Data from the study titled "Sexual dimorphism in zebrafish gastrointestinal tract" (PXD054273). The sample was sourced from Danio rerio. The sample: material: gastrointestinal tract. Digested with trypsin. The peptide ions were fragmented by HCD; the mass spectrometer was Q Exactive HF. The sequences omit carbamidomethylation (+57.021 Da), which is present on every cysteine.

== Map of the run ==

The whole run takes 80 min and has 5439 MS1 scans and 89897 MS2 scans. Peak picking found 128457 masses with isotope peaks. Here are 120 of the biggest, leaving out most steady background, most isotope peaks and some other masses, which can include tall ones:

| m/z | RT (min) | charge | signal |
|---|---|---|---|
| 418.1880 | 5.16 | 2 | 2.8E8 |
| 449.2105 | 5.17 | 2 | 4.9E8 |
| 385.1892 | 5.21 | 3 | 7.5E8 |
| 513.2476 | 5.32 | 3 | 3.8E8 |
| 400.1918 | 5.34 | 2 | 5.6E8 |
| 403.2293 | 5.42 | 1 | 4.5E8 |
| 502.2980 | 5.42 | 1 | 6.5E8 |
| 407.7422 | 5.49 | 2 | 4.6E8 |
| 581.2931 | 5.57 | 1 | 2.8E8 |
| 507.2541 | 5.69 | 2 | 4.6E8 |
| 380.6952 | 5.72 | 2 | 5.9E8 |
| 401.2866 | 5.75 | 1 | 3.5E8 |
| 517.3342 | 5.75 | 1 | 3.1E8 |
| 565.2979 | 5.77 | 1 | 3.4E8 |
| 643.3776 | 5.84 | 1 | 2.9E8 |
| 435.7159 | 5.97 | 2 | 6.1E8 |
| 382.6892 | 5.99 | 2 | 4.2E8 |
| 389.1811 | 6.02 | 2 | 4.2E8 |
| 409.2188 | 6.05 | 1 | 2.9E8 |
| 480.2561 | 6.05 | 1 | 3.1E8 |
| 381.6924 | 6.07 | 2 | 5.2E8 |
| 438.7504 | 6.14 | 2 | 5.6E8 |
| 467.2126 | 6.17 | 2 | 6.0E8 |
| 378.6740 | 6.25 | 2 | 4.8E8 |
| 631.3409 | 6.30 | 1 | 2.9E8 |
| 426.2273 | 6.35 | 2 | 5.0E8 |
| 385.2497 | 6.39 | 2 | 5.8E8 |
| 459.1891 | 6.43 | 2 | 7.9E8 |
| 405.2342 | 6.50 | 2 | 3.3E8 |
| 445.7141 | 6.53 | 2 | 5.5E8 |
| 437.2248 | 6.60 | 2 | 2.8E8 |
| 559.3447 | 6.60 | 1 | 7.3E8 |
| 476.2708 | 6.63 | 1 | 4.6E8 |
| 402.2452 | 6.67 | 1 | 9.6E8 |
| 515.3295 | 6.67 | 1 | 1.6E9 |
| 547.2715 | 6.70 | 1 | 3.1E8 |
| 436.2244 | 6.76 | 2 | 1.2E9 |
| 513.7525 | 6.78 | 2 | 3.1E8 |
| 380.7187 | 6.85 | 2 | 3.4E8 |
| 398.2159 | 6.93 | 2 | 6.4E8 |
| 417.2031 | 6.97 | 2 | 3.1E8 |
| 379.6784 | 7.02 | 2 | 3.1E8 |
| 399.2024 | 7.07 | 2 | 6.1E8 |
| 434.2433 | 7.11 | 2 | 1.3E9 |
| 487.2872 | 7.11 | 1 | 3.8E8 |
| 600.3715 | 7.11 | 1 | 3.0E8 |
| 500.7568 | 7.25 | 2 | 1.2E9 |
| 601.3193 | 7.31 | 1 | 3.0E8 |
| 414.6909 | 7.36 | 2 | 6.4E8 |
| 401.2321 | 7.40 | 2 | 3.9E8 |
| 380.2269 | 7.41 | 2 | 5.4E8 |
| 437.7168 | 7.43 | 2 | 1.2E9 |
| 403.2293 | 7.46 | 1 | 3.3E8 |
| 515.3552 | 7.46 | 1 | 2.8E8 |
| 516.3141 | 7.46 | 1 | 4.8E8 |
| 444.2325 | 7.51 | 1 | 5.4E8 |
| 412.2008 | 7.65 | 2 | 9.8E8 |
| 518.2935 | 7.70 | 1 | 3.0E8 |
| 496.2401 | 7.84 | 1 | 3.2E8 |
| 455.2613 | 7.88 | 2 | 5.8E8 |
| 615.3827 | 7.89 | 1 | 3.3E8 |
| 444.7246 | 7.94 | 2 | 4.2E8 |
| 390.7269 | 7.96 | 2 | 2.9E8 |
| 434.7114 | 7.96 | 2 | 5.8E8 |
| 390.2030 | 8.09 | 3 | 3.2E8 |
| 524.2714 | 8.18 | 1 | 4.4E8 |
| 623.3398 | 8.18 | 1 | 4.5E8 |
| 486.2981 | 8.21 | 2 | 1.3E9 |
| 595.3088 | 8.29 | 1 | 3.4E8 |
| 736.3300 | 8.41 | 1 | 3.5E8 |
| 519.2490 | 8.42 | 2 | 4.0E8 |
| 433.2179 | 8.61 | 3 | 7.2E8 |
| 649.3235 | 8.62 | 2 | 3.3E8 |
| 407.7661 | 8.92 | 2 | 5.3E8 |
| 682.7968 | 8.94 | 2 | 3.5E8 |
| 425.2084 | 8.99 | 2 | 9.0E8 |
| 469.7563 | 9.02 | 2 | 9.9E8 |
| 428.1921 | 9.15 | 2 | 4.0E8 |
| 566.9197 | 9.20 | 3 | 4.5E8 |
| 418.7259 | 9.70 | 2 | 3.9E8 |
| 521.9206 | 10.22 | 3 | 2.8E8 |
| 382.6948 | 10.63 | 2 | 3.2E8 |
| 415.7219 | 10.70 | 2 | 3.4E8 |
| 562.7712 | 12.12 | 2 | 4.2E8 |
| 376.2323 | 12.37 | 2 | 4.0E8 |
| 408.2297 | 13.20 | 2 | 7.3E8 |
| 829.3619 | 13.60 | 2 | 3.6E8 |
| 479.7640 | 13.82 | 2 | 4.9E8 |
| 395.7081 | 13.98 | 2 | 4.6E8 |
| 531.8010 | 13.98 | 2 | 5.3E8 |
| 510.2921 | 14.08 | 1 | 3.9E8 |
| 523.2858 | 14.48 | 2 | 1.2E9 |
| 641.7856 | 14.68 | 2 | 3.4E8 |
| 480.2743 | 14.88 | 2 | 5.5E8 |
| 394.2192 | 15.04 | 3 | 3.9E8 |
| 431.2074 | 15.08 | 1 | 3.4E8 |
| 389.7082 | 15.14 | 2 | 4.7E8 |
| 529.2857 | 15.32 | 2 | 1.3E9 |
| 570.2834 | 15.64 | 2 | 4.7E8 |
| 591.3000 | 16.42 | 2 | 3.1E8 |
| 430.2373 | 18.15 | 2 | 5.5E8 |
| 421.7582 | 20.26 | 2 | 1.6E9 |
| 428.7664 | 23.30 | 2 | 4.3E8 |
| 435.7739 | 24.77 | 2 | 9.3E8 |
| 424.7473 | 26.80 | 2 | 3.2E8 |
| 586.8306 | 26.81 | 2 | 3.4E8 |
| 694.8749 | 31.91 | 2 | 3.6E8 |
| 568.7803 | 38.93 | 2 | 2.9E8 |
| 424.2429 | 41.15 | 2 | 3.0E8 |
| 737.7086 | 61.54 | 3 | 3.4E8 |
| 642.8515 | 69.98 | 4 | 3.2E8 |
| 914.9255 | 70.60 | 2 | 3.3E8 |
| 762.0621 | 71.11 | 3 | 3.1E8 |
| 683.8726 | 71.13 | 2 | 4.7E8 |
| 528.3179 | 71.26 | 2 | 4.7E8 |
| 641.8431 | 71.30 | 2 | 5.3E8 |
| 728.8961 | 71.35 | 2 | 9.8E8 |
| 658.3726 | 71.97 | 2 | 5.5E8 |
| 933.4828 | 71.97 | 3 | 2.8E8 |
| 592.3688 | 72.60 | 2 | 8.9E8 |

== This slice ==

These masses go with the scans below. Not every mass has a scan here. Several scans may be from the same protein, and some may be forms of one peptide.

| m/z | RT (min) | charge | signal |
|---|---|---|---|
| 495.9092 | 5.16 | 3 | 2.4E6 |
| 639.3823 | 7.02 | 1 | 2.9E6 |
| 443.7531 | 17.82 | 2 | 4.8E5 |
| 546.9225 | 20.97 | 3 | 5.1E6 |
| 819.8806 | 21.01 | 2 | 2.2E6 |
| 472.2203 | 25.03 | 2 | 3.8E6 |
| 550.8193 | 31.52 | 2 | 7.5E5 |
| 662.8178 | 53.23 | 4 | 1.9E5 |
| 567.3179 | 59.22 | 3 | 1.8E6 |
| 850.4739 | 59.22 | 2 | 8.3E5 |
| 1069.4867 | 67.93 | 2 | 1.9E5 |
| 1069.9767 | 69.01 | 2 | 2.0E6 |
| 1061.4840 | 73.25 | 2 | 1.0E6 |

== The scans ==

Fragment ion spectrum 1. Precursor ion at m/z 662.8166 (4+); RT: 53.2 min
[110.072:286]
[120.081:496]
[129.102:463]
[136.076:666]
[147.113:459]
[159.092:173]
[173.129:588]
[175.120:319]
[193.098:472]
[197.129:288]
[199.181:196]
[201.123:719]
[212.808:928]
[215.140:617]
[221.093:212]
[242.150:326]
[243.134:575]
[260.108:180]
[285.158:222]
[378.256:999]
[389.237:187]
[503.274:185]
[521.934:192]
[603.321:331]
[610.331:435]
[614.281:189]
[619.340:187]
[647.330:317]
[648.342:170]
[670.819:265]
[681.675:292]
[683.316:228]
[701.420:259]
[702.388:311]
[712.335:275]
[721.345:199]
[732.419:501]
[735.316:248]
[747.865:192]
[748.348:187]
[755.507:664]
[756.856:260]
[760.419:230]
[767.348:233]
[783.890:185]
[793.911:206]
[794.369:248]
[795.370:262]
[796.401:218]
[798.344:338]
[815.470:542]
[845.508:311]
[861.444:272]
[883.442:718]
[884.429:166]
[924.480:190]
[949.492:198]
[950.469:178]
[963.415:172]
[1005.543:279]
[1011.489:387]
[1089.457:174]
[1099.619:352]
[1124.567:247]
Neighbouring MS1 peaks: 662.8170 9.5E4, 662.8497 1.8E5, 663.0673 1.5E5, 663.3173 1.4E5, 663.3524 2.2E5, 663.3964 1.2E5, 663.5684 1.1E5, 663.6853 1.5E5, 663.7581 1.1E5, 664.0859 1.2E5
Interpretation: KPERDEWDNGLTAM[+15.9949]QCALQLEK
Match confidence: 0.90
Close rivals: nothing close
From: Ferritin (fthl27, Q6DHT8)
Fragment annotation:
[110.072:286] "none"
[120.081:496] "none"
[129.102:463] "y1-18"
[136.076:666] "none"
[147.113:459] "y1"
[159.092:173] "immonium W"
[173.129:588] "none"
[175.120:319] "none"
[193.098:472] "none"
[197.129:288] "none"
[199.181:196] "none"
[201.123:719] "none"
[212.808:928] "none"
[215.140:617] "none"
[221.093:212] "none"
[242.150:326] "none"
[243.134:575] "none"
[260.108:180] "none"
[285.158:222] "none"
[378.256:999] "none"
[389.237:187] "y3"
[503.274:185] "none"
[521.934:192] "none"
[603.321:331] "none"
[610.331:435] "none"
[614.281:189] "b10^2+"
[619.340:187] "none"
[647.330:317] "none"
[648.342:170] "none"
[670.819:265] "b11^2+"
[681.675:292] "none"
[683.316:228] "none"
[701.420:259] "y6"
[702.388:311] "none"
[712.335:275] "b12-18^2+"
[721.345:199] "b12^2+"
[732.419:501] "none"
[735.316:248] "none"
[747.865:192] "b13-18^2+"
[748.348:187] "b13-17^2+"
[755.507:664] "none"
[756.856:260] "b13^2+"
[760.419:230] "none"
[767.348:233] "none"
[783.890:185] "none"
[793.911:206] "none"
[794.369:248] "none"
[795.370:262] "none"
[796.401:218] "none"
[798.344:338] "none"
[815.470:542] "none"
[845.508:311] "none"
[861.444:272] "y7"
[883.442:718] "none"
[884.429:166] "none"
[924.480:190] "none"
[949.492:198] "none"
[950.469:178] "none"
[963.415:172] "none"
[1005.543:279] "none"
[1011.489:387] "none"
[1089.457:174] "none"
[1099.619:352] "none"
[1124.567:247] "none"

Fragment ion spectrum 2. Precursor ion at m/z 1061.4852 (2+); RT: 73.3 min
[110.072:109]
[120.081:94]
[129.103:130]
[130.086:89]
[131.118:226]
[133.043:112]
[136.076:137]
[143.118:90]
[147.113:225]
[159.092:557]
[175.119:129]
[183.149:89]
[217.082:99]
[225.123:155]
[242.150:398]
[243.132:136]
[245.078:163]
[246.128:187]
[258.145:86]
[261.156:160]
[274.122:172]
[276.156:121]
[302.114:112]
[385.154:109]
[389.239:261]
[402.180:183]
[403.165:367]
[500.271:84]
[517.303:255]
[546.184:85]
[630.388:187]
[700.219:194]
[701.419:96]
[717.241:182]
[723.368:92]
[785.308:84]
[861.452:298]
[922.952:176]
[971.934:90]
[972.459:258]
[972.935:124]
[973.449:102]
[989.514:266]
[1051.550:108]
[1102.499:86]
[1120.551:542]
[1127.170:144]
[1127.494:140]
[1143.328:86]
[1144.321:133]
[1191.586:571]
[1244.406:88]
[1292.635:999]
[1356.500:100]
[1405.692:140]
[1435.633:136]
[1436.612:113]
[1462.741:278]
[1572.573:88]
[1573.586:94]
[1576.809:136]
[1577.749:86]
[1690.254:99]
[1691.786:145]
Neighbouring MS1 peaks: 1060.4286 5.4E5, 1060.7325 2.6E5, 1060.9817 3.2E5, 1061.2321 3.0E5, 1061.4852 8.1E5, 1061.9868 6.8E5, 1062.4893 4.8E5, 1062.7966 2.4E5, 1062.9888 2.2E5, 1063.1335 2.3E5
Relative to scan 1, this peptide measures about 526.28 Da lighter. Shared peaks include scan 1's y1, y3, y6 and y7.
Interpretation: DEWDNGLTAMQCALQLEK
Match confidence: 0.99
Close rivals: nothing close
From: Ferritin (fthl27, Q6DHT8)
Fragment annotation:
[110.072:109] "none"
[120.081:94] "none"
[129.103:130] "y1-18"
[130.086:89] "y1-17"
[131.118:226] "none"
[133.043:112] "immonium C(cam)"
[136.076:137] "none"
[143.118:90] "none"
[147.113:225] "y1"
[159.092:557] "immonium W"
[175.119:129] "none"
[183.149:89] "none"
[217.082:99] "a2"
[225.123:155] "int(LE-18)"
[242.150:398] "int(LQ)"
[243.132:136] "int(LE)"
[245.078:163] "b2"
[246.128:187] "none"
[258.145:86] "y2-18"
[261.156:160] "none"
[274.122:172] "none"
[276.156:121] "y2"
[302.114:112] "int(WD)"
[385.154:109] "none"
[389.239:261] "y3"
[402.180:183] "none"
[403.165:367] "a3"
[500.271:84] "y4-17"
[517.303:255] "y4"
[546.184:85] "b4"
[630.388:187] "y5"
[700.219:194] "b6-17"
[701.419:96] "y6"
[717.241:182] "b6"
[723.368:92] "y13-17^2+"
[785.308:84] "none"
[861.452:298] "y7"
[922.952:176] "none"
[971.934:90] "none"
[972.459:258] "none"
[972.935:124] "none"
[973.449:102] "none"
[989.514:266] "y8"
[1051.550:108] "none"
[1102.499:86] "none"
[1120.551:542] "y9"
[1127.170:144] "none"
[1127.494:140] "none"
[1143.328:86] "none"
[1144.321:133] "none"
[1191.586:571] "y10"
[1244.406:88] "none"
[1292.635:999] "y11"
[1356.500:100] "none"
[1405.692:140] "none"
[1435.633:136] "none"
[1436.612:113] "none"
[1462.741:278] "y13"
[1572.573:88] "none"
[1573.586:94] "none"
[1576.809:136] "none"
[1577.749:86] "none"
[1690.254:99] "none"
[1691.786:145] "none"

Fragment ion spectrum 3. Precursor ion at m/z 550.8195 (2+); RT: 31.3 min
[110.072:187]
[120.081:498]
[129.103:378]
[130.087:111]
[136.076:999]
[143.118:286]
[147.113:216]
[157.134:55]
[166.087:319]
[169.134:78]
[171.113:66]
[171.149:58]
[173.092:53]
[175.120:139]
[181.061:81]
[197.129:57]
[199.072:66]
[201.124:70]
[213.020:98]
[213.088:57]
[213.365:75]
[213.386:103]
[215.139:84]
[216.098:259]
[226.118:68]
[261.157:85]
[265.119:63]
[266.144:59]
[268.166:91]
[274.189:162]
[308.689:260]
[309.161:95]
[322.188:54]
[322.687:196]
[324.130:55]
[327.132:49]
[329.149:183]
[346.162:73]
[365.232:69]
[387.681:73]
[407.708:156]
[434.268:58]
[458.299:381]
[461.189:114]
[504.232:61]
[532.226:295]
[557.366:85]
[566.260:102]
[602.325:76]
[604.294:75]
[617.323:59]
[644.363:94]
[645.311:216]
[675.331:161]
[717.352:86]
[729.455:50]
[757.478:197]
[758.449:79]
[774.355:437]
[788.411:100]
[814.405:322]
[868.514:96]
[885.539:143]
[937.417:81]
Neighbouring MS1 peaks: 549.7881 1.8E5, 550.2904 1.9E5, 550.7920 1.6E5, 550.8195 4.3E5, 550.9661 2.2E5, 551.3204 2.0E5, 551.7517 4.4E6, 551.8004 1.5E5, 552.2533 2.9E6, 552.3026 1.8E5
Interpretation: SQQSIVPTLK
Match confidence: 0.99
Close rivals: nothing close
From: Translocation protein SEC63 homolog (sec63, Q6DGY6)
Fragment annotation:
[110.072:187] "none"
[120.081:498] "none"
[129.103:378] "y1-18"
[130.087:111] "y1-17"
[136.076:999] "none"
[143.118:286] "none"
[147.113:216] "y1"
[157.134:55] "none"
[166.087:319] "none"
[169.134:78] "none"
[171.113:66] "none"
[171.149:58] "none"
[173.092:53] "none"
[175.120:139] "none"
[181.061:81] "none"
[197.129:57] "none"
[199.072:66] "b2-17"
[201.124:70] "none"
[213.020:98] "none"
[213.088:57] "none"
[213.365:75] "none"
[213.386:103] "none"
[215.139:84] "none"
[216.098:259] "b2"
[226.118:68] "none"
[261.157:85] "none"
[265.119:63] "none"
[266.144:59] "none"
[268.166:91] "none"
[274.189:162] "none"
[308.689:260] "none"
[309.161:95] "none"
[322.188:54] "none"
[322.687:196] "none"
[324.130:55] "none"
[327.132:49] "b3-17"
[329.149:183] "none"
[346.162:73] "none"
[365.232:69] "none"
[387.681:73] "none"
[407.708:156] "none"
[434.268:58] "y8-18^2+"
[458.299:381] "y4"
[461.189:114] "none"
[504.232:61] "none"
[532.226:295] "none"
[557.366:85] "y5"
[566.260:102] "none"
[602.325:76] "none"
[604.294:75] "none"
[617.323:59] "none"
[644.363:94] "none"
[645.311:216] "none"
[675.331:161] "none"
[717.352:86] "none"
[729.455:50] "none"
[757.478:197] "y7"
[758.449:79] "none"
[774.355:437] "none"
[788.411:100] "none"
[814.405:322] "none"
[868.514:96] "y8-17"
[885.539:143] "y8"
[937.417:81] "none"
Likely interfering peptide: AHHDAIEYF/2 at m/z 551.75, with y1 166.087, y2 329.149, b3 346.162, b4 461.189, b5 532.226, b6 645.311, b7 774.355, b8 937.417

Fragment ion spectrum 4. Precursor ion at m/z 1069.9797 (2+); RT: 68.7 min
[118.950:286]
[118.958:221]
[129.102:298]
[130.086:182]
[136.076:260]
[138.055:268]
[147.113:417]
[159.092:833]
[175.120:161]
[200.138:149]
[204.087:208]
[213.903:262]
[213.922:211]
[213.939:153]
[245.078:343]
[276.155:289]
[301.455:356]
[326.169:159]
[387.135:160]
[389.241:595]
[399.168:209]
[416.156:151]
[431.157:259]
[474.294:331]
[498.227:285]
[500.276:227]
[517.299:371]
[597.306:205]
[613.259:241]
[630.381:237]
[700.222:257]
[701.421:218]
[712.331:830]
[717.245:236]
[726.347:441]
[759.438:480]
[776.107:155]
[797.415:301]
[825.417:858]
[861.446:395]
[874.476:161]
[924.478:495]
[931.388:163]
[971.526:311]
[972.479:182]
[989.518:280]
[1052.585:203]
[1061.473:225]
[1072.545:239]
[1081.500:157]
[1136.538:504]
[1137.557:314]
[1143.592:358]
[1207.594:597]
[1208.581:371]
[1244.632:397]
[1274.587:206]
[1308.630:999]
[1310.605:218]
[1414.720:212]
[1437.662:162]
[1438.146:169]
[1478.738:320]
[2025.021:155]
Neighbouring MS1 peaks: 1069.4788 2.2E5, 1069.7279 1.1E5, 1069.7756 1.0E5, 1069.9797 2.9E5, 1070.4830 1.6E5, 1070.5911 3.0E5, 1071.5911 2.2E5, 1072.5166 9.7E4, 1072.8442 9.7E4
Interpretation: DEWDNGLTAM[+15.9949]QCALQLEK via the M+1 peak
Match confidence: 0.99
Close rivals: nothing close
From: Ferritin (fthl27, Q6DHT8)
Fragment annotation:
[118.950:286] "none"
[118.958:221] "none"
[129.102:298] "y1-18"
[130.086:182] "y1-17"
[136.076:260] "none"
[138.055:268] "none"
[147.113:417] "y1"
[159.092:833] "immonium W"
[175.120:161] "none"
[200.138:149] "none"
[204.087:208] "none"
[213.903:262] "none"
[213.922:211] "none"
[213.939:153] "none"
[245.078:343] "b2"
[276.155:289] "y2"
[301.455:356] "none"
[326.169:159] "none"
[387.135:160] "none"
[389.241:595] "y3"
[399.168:209] "none"
[416.156:151] "int(WDN)"
[431.157:259] "b3"
[474.294:331] "none"
[498.227:285] "none"
[500.276:227] "y4-17"
[517.299:371] "y4"
[597.306:205] "none"
[613.259:241] "none"
[630.381:237] "y5"
[700.222:257] "b6-17"
[701.421:218] "y6"
[712.331:830] "none"
[717.245:236] "b6"
[726.347:441] "none"
[759.438:480] "none"
[776.107:155] "none"
[797.415:301] "none"
[825.417:858] "none"
[861.446:395] "y7"
[874.476:161] "none"
[924.478:495] "none"
[931.388:163] "b8"
[971.526:311] "none"
[972.479:182] "y8-17"
[989.518:280] "y8"
[1052.585:203] "none"
[1061.473:225] "none"
[1072.545:239] "y9-64"
[1081.500:157] "none"
[1136.538:504] "y9"
[1137.557:314] "none"
[1143.592:358] "y10-64"
[1207.594:597] "y10"
[1208.581:371] "none"
[1244.632:397] "y11-64"
[1274.587:206] "none"
[1308.630:999] "y11"
[1310.605:218] "none"
[1414.720:212] "none"
[1437.662:162] "none"
[1438.146:169] "none"
[1478.738:320] "y13"
[2025.021:155] "none"

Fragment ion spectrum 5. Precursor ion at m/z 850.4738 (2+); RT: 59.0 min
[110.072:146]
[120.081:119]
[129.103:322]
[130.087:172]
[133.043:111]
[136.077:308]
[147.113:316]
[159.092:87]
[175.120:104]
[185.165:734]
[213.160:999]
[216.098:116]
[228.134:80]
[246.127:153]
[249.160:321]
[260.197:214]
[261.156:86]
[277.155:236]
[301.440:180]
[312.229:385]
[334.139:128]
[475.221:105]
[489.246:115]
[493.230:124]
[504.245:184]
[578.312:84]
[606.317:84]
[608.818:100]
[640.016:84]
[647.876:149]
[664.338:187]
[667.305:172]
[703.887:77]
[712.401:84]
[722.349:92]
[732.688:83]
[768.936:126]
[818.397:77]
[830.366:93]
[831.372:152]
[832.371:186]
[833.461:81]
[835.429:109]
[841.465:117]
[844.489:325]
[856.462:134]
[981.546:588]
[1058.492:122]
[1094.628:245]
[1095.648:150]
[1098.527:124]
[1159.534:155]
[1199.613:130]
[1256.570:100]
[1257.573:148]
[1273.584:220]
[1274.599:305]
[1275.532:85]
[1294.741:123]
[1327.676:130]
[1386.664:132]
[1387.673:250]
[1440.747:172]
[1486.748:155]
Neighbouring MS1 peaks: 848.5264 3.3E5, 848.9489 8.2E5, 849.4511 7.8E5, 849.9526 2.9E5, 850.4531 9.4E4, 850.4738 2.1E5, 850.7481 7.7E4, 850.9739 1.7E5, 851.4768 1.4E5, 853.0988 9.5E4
Interpretation: YLESLLHSQQQLIK
Match confidence: 0.99
Close rivals: nothing close
From: Sorting nexin-1 (snx1a, B3DKJ3)
Fragment annotation:
[110.072:146] "immonium H"
[120.081:119] "none"
[129.103:322] "y1-18"
[130.087:172] "y1-17"
[133.043:111] "none"
[136.077:308] "immonium Y"
[147.113:316] "y1"
[159.092:87] "none"
[175.120:104] "none"
[185.165:734] "none"
[213.160:999] "none"
[216.098:116] "none"
[228.134:80] "none"
[246.127:153] "none"
[249.160:321] "a2"
[260.197:214] "y2"
[261.156:86] "none"
[277.155:236] "b2"
[301.440:180] "none"
[312.229:385] "none"
[334.139:128] "none"
[475.221:105] "b4-18"
[489.246:115] "none"
[493.230:124] "b4"
[504.245:184] "none"
[578.312:84] "none"
[606.317:84] "b5"
[608.818:100] "none"
[640.016:84] "none"
[647.876:149] "y11^2+"
[664.338:187] "b11^2+"
[667.305:172] "none"
[703.887:77] "y12-17^2+"
[712.401:84] "y12^2+"
[722.349:92] "none"
[732.688:83] "none"
[768.936:126] "y13^2+"
[818.397:77] "none"
[830.366:93] "none"
[831.372:152] "none"
[832.371:186] "none"
[833.461:81] "none"
[835.429:109] "none"
[841.465:117] "prec-18^2+"
[844.489:325] "y7"
[856.462:134] "b7"
[981.546:588] "y8"
[1058.492:122] "none"
[1094.628:245] "y9"
[1095.648:150] "none"
[1098.527:124] "none"
[1159.534:155] "none"
[1199.613:130] "b10"
[1256.570:100] "none"
[1257.573:148] "none"
[1273.584:220] "none"
[1274.599:305] "none"
[1275.532:85] "none"
[1294.741:123] "y11"
[1327.676:130] "b11"
[1386.664:132] "none"
[1387.673:250] "none"
[1440.747:172] "b12"
[1486.748:155] "none"
Likely interfering peptide: VIVLNTNLYYDQNK/2 at m/z 848.95, with b2 213.160, y2 261.156, b3 312.229, y4 504.245, y5 667.305, y6 830.366

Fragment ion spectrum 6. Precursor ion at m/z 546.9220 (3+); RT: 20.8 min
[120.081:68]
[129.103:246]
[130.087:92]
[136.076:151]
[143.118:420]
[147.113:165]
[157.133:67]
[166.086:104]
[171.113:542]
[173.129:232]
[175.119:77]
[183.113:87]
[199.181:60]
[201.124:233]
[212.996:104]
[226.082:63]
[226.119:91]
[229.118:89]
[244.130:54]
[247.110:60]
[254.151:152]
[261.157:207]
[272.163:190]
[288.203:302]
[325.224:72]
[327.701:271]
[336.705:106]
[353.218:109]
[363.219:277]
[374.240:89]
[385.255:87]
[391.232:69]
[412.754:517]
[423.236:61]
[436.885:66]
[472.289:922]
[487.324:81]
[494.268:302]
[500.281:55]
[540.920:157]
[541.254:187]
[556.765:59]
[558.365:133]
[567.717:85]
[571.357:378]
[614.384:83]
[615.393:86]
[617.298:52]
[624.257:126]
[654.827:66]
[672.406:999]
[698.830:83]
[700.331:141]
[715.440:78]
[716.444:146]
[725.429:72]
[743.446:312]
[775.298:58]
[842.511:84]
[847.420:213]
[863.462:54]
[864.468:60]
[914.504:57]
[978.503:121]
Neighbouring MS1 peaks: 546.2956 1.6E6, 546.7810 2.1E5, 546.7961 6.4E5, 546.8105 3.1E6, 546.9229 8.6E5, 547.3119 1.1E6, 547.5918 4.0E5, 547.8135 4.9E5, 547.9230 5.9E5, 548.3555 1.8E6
Interpretation: QNYDRDCEALINK
Match confidence: 0.99
Close rivals: nothing close
From: Ferritin (fthl27, Q6DHT8)
Fragment annotation:
[120.081:68] "none"
[129.103:246] "y1-18"
[130.087:92] "y1-17"
[136.076:151] "immonium Y"
[143.118:420] "none"
[147.113:165] "y1"
[157.133:67] "none"
[166.086:104] "none"
[171.113:542] "none"
[173.129:232] "none"
[175.119:77] "none"
[183.113:87] "none"
[199.181:60] "none"
[201.124:233] "none"
[212.996:104] "none"
[226.082:63] "b2-17"
[226.119:91] "none"
[229.118:89] "none"
[244.130:54] "y2-17"
[247.110:60] "none"
[254.151:152] "none"
[261.157:207] "y2"
[272.163:190] "none"
[288.203:302] "none"
[325.224:72] "none"
[327.701:271] "none"
[336.705:106] "none"
[353.218:109] "none"
[363.219:277] "none"
[374.240:89] "y3"
[385.255:87] "none"
[391.232:69] "none"
[412.754:517] "none"
[423.236:61] "none"
[436.885:66] "none"
[472.289:922] "none"
[487.324:81] "y4"
[494.268:302] "none"
[500.281:55] "none"
[540.920:157] "prec-18^3+"
[541.254:187] "prec-17^3+"
[556.765:59] "none"
[558.365:133] "y5"
[567.717:85] "b9-18^2+"
[571.357:378] "none"
[614.384:83] "none"
[615.393:86] "none"
[617.298:52] "y10^2+"
[624.257:126] "b10-18^2+"
[654.827:66] "none"
[672.406:999] "none"
[698.830:83] "y11^2+"
[700.331:141] "none"
[715.440:78] "none"
[716.444:146] "none"
[725.429:72] "none"
[743.446:312] "none"
[775.298:58] "b6-17"
[842.511:84] "none"
[847.420:213] "none"
[863.462:54] "none"
[864.468:60] "none"
[914.504:57] "none"
[978.503:121] "none"

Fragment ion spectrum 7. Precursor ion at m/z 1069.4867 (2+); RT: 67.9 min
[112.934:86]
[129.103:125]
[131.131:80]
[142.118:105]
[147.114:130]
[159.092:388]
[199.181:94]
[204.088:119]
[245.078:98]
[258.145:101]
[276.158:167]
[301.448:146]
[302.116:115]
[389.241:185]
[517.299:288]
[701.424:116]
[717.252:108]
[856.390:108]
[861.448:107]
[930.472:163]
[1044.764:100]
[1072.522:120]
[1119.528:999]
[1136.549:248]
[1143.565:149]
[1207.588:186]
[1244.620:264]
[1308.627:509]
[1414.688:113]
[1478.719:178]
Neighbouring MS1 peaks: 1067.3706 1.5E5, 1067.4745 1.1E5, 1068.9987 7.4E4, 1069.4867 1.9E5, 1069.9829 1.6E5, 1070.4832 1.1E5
Relative to scan 2, this peptide measures about 16.00 Da heavier. Shared peaks include that scan's b2, b6, y1, y2, y3, y4, y6 and y7. Shifted by that mass: scan 2's y9 to 1136.549, y10 to 1207.588, y11 to 1308.627.
Interpretation: DEWDNGLTAM[+15.9949]QCALQLEK
Match confidence: 0.90
Close rivals: nothing close
From: Ferritin (fthl27, Q6DHT8)
Fragment annotation:
[112.934:86] "none"
[129.103:125] "y1-18"
[131.131:80] "none"
[142.118:105] "none"
[147.114:130] "y1"
[159.092:388] "immonium W"
[199.181:94] "none"
[204.088:119] "none"
[245.078:98] "b2"
[258.145:101] "y2-18"
[276.158:167] "y2"
[301.448:146] "none"
[302.116:115] "int(WD)"
[389.241:185] "y3"
[517.299:288] "y4"
[701.424:116] "y6"
[717.252:108] "b6"
[856.390:108] "none"
[861.448:107] "y7"
[930.472:163] "none"
[1044.764:100] "none"
[1072.522:120] "none"
[1119.528:999] "y9-17"
[1136.549:248] "y9"
[1143.565:149] "none"
[1207.588:186] "y10"
[1244.620:264] "none"
[1308.627:509] "y11"
[1414.688:113] "none"
[1478.719:178] "none"

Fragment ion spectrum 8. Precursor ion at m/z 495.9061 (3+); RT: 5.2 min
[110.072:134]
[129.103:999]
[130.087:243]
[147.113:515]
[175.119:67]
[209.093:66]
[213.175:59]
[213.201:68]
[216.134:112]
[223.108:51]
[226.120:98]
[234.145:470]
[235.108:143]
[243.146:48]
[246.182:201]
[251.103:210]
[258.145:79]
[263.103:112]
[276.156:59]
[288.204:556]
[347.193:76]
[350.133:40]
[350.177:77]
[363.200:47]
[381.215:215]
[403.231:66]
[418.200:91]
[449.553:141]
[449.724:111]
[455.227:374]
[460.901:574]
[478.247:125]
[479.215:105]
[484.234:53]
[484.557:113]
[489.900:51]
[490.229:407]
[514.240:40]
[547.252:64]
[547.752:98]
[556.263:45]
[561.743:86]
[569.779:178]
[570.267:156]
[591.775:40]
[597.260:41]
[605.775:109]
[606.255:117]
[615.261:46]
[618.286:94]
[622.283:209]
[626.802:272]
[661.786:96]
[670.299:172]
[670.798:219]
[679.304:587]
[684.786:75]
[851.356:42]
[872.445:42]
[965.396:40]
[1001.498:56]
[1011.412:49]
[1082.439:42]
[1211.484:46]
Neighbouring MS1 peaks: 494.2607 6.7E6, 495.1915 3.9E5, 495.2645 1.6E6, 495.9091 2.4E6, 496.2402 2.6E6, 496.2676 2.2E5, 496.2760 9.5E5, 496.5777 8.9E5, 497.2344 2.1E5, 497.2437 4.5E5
Interpretation: KNSEEEREHAEK
Match confidence: 0.90
Close rivals: nothing close
From: Ferritin (fthl27, Q6DHT8)
Fragment annotation:
[110.072:134] "immonium H"
[129.103:999] "y1-18"
[130.087:243] "y1-17"
[147.113:515] "y1"
[175.119:67] "none"
[209.093:66] "none"
[213.175:59] "none"
[213.201:68] "none"
[216.134:112] "none"
[223.108:51] "none"
[226.120:98] "b2-17"
[234.145:470] "none"
[235.108:143] "none"
[243.146:48] "b2"
[246.182:201] "none"
[251.103:210] "none"
[258.145:79] "y2-18"
[263.103:112] "none"
[276.156:59] "y2"
[288.204:556] "none"
[347.193:76] "y3"
[350.133:40] "none"
[350.177:77] "none"
[363.200:47] "none"
[381.215:215] "none"
[403.231:66] "none"
[418.200:91] "none"
[449.553:141] "none"
[449.724:111] "y7^2+"
[455.227:374] "none"
[460.901:574] "none"
[478.247:125] "none"
[479.215:105] "none"
[484.234:53] "none"
[484.557:113] "none"
[489.900:51] "prec-18^3+"
[490.229:407] "prec-17^3+"
[514.240:40] "y8^2+"
[547.252:64] "none"
[547.752:98] "none"
[556.263:45] "none"
[561.743:86] "b9-17^2+"
[569.779:178] "none"
[570.267:156] "none"
[591.775:40] "none"
[597.260:41] "b10-17^2+"
[605.775:109] "b10^2+"
[606.255:117] "none"
[615.261:46] "none"
[618.286:94] "none"
[622.283:209] "y10^2+"
[626.802:272] "none"
[661.786:96] "b11-17^2+"
[670.299:172] "b11^2+"
[670.798:219] "b11^2+ isotope"
[679.304:587] "y11^2+"
[684.786:75] "none"
[851.356:42] "none"
[872.445:42] "none"
[965.396:40] "none"
[1001.498:56] "none"
[1011.412:49] "none"
[1082.439:42] "none"
[1211.484:46] "none"

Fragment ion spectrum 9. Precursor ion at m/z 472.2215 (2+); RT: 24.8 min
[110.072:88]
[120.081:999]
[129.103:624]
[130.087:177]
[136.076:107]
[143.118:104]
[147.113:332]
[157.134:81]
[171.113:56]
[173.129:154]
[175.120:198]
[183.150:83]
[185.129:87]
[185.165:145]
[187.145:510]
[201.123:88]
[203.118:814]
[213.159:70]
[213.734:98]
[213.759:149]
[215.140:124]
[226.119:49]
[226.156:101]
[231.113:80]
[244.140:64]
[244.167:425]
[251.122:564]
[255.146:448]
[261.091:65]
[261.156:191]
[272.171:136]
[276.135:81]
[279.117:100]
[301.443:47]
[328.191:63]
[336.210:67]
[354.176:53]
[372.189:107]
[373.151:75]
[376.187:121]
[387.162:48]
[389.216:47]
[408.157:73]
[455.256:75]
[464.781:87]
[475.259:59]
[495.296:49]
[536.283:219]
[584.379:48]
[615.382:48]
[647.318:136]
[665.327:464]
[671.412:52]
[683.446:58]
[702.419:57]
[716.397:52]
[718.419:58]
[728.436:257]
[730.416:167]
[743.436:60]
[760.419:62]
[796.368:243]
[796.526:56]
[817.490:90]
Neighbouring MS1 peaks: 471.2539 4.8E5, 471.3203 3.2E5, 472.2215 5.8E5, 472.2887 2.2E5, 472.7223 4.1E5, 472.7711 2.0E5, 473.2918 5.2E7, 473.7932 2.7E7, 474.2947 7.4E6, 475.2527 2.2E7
Interpretation: FMEFQNK
Match confidence: 0.99
Close rivals: nothing close
From: Ferritin (fthl27, Q6DHT8)
Fragment annotation:
[110.072:88] "none"
[120.081:999] "immonium F"
[129.103:624] "y1-18"
[130.087:177] "y1-17"
[136.076:107] "none"
[143.118:104] "none"
[147.113:332] "y1"
[157.134:81] "none"
[171.113:56] "none"
[173.129:154] "none"
[175.120:198] "none"
[183.150:83] "none"
[185.129:87] "none"
[185.165:145] "none"
[187.145:510] "none"
[201.123:88] "none"
[203.118:814] "none"
[213.159:70] "none"
[213.734:98] "none"
[213.759:149] "none"
[215.140:124] "none"
[226.119:49] "none"
[226.156:101] "none"
[231.113:80] "none"
[244.140:64] "none"
[244.167:425] "none"
[251.122:564] "a2"
[255.146:448] "none"
[261.091:65] "none"
[261.156:191] "y2"
[272.171:136] "none"
[276.135:81] "none"
[279.117:100] "b2"
[301.443:47] "none"
[328.191:63] "none"
[336.210:67] "none"
[354.176:53] "none"
[372.189:107] "y3-17"
[373.151:75] "none"
[376.187:121] "none"
[387.162:48] "none"
[389.216:47] "y3"
[408.157:73] "b3"
[455.256:75] "none"
[464.781:87] "none"
[475.259:59] "none"
[495.296:49] "none"
[536.283:219] "y4"
[584.379:48] "none"
[615.382:48] "none"
[647.318:136] "y5-18"
[665.327:464] "y5"
[671.412:52] "none"
[683.446:58] "none"
[702.419:57] "none"
[716.397:52] "none"
[718.419:58] "none"
[728.436:257] "none"
[730.416:167] "none"
[743.436:60] "none"
[760.419:62] "none"
[796.368:243] "y6"
[796.526:56] "none"
[817.490:90] "none"

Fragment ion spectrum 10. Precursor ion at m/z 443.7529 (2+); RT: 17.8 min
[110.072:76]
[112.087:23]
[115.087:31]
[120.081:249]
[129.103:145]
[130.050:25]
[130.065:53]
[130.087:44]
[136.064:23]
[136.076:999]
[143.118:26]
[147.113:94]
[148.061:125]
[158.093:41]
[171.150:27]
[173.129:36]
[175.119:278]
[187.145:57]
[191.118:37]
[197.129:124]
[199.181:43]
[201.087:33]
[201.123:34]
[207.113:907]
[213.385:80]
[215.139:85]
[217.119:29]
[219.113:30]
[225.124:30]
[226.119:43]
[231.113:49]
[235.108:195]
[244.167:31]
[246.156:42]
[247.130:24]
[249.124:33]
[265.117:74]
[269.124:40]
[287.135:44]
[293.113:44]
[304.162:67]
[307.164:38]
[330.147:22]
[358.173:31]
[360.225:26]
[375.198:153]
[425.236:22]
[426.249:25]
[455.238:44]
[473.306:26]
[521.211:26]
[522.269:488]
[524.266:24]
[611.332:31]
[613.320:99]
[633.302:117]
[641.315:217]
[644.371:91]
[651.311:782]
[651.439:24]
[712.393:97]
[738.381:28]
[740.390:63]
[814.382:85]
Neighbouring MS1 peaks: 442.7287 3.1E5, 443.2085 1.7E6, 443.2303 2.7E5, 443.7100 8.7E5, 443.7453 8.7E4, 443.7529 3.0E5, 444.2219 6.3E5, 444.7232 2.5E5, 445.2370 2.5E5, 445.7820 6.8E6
Interpretation: ELGNINVK
Match confidence: 0.70
Close rivals: nothing close
From: Translocation protein SEC63 homolog (sec63, Q6DGY6), if the peptide is right
Fragment annotation:
[110.072:76] "none"
[112.087:23] "none"
[115.087:31] "none"
[120.081:249] "none"
[129.103:145] "y1-18"
[130.050:25] "none"
[130.065:53] "none"
[130.087:44] "y1-17"
[136.064:23] "none"
[136.076:999] "none"
[143.118:26] "none"
[147.113:94] "y1"
[148.061:125] "none"
[158.093:41] "none"
[171.150:27] "none"
[173.129:36] "none"
[175.119:278] "none"
[187.145:57] "none"
[191.118:37] "none"
[197.129:124] "none"
[199.181:43] "none"
[201.087:33] "none"
[201.123:34] "none"
[207.113:907] "none"
[213.385:80] "none"
[215.139:85] "a2"
[217.119:29] "none"
[219.113:30] "none"
[225.124:30] "b2-18"
[226.119:43] "none"
[231.113:49] "none"
[235.108:195] "none"
[244.167:31] "none"
[246.156:42] "none"
[247.130:24] "none"
[249.124:33] "none"
[265.117:74] "none"
[269.124:40] "none"
[287.135:44] "none"
[293.113:44] "none"
[304.162:67] "none"
[307.164:38] "none"
[330.147:22] "none"
[358.173:31] "none"
[360.225:26] "y3"
[375.198:153] "none"
[425.236:22] "none"
[426.249:25] "none"
[455.238:44] "none"
[473.306:26] "y4"
[521.211:26] "none"
[522.269:488] "none"
[524.266:24] "none"
[611.332:31] "none"
[613.320:99] "none"
[633.302:117] "none"
[641.315:217] "b6"
[644.371:91] "y6"
[651.311:782] "none"
[651.439:24] "none"
[712.393:97] "a7"
[738.381:28] "none"
[740.390:63] "b7"
[814.382:85] "none"

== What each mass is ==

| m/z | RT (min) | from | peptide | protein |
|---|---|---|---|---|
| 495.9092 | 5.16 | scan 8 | KNSEEEREHAEK | fthl27 |
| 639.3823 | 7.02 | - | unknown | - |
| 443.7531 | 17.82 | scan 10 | ELGNINVK (uncertain) | sec63, if the peptide is right |
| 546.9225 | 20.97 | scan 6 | QNYDRDCEALINK | fthl27 |
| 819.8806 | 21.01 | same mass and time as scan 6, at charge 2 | QNYDRDCEALINK | fthl27 |
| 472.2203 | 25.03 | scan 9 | FMEFQNK | fthl27 |
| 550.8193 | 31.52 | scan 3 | SQQSIVPTLK | sec63 |
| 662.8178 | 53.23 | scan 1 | KPERDEWDNGLTAM[+15.9949]QCALQLEK | fthl27 |
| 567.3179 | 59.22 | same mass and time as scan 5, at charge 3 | YLESLLHSQQQLIK | snx1a |
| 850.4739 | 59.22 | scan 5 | YLESLLHSQQQLIK | snx1a |
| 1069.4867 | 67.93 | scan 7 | DEWDNGLTAM[+15.9949]QCALQLEK | fthl27 |
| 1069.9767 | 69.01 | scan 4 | DEWDNGLTAM[+15.9949]QCALQLEK via the M+1 peak | fthl27 |
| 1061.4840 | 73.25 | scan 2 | DEWDNGLTAMQCALQLEK | fthl27 |

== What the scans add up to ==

- Scans 1, 2, 4, 6, 7, 8 and 9: 5 peptides of Ferritin (fthl27, Q6DHT8). These scans cover residues 7-19, 54-72 and 84-105 of its 174 residues.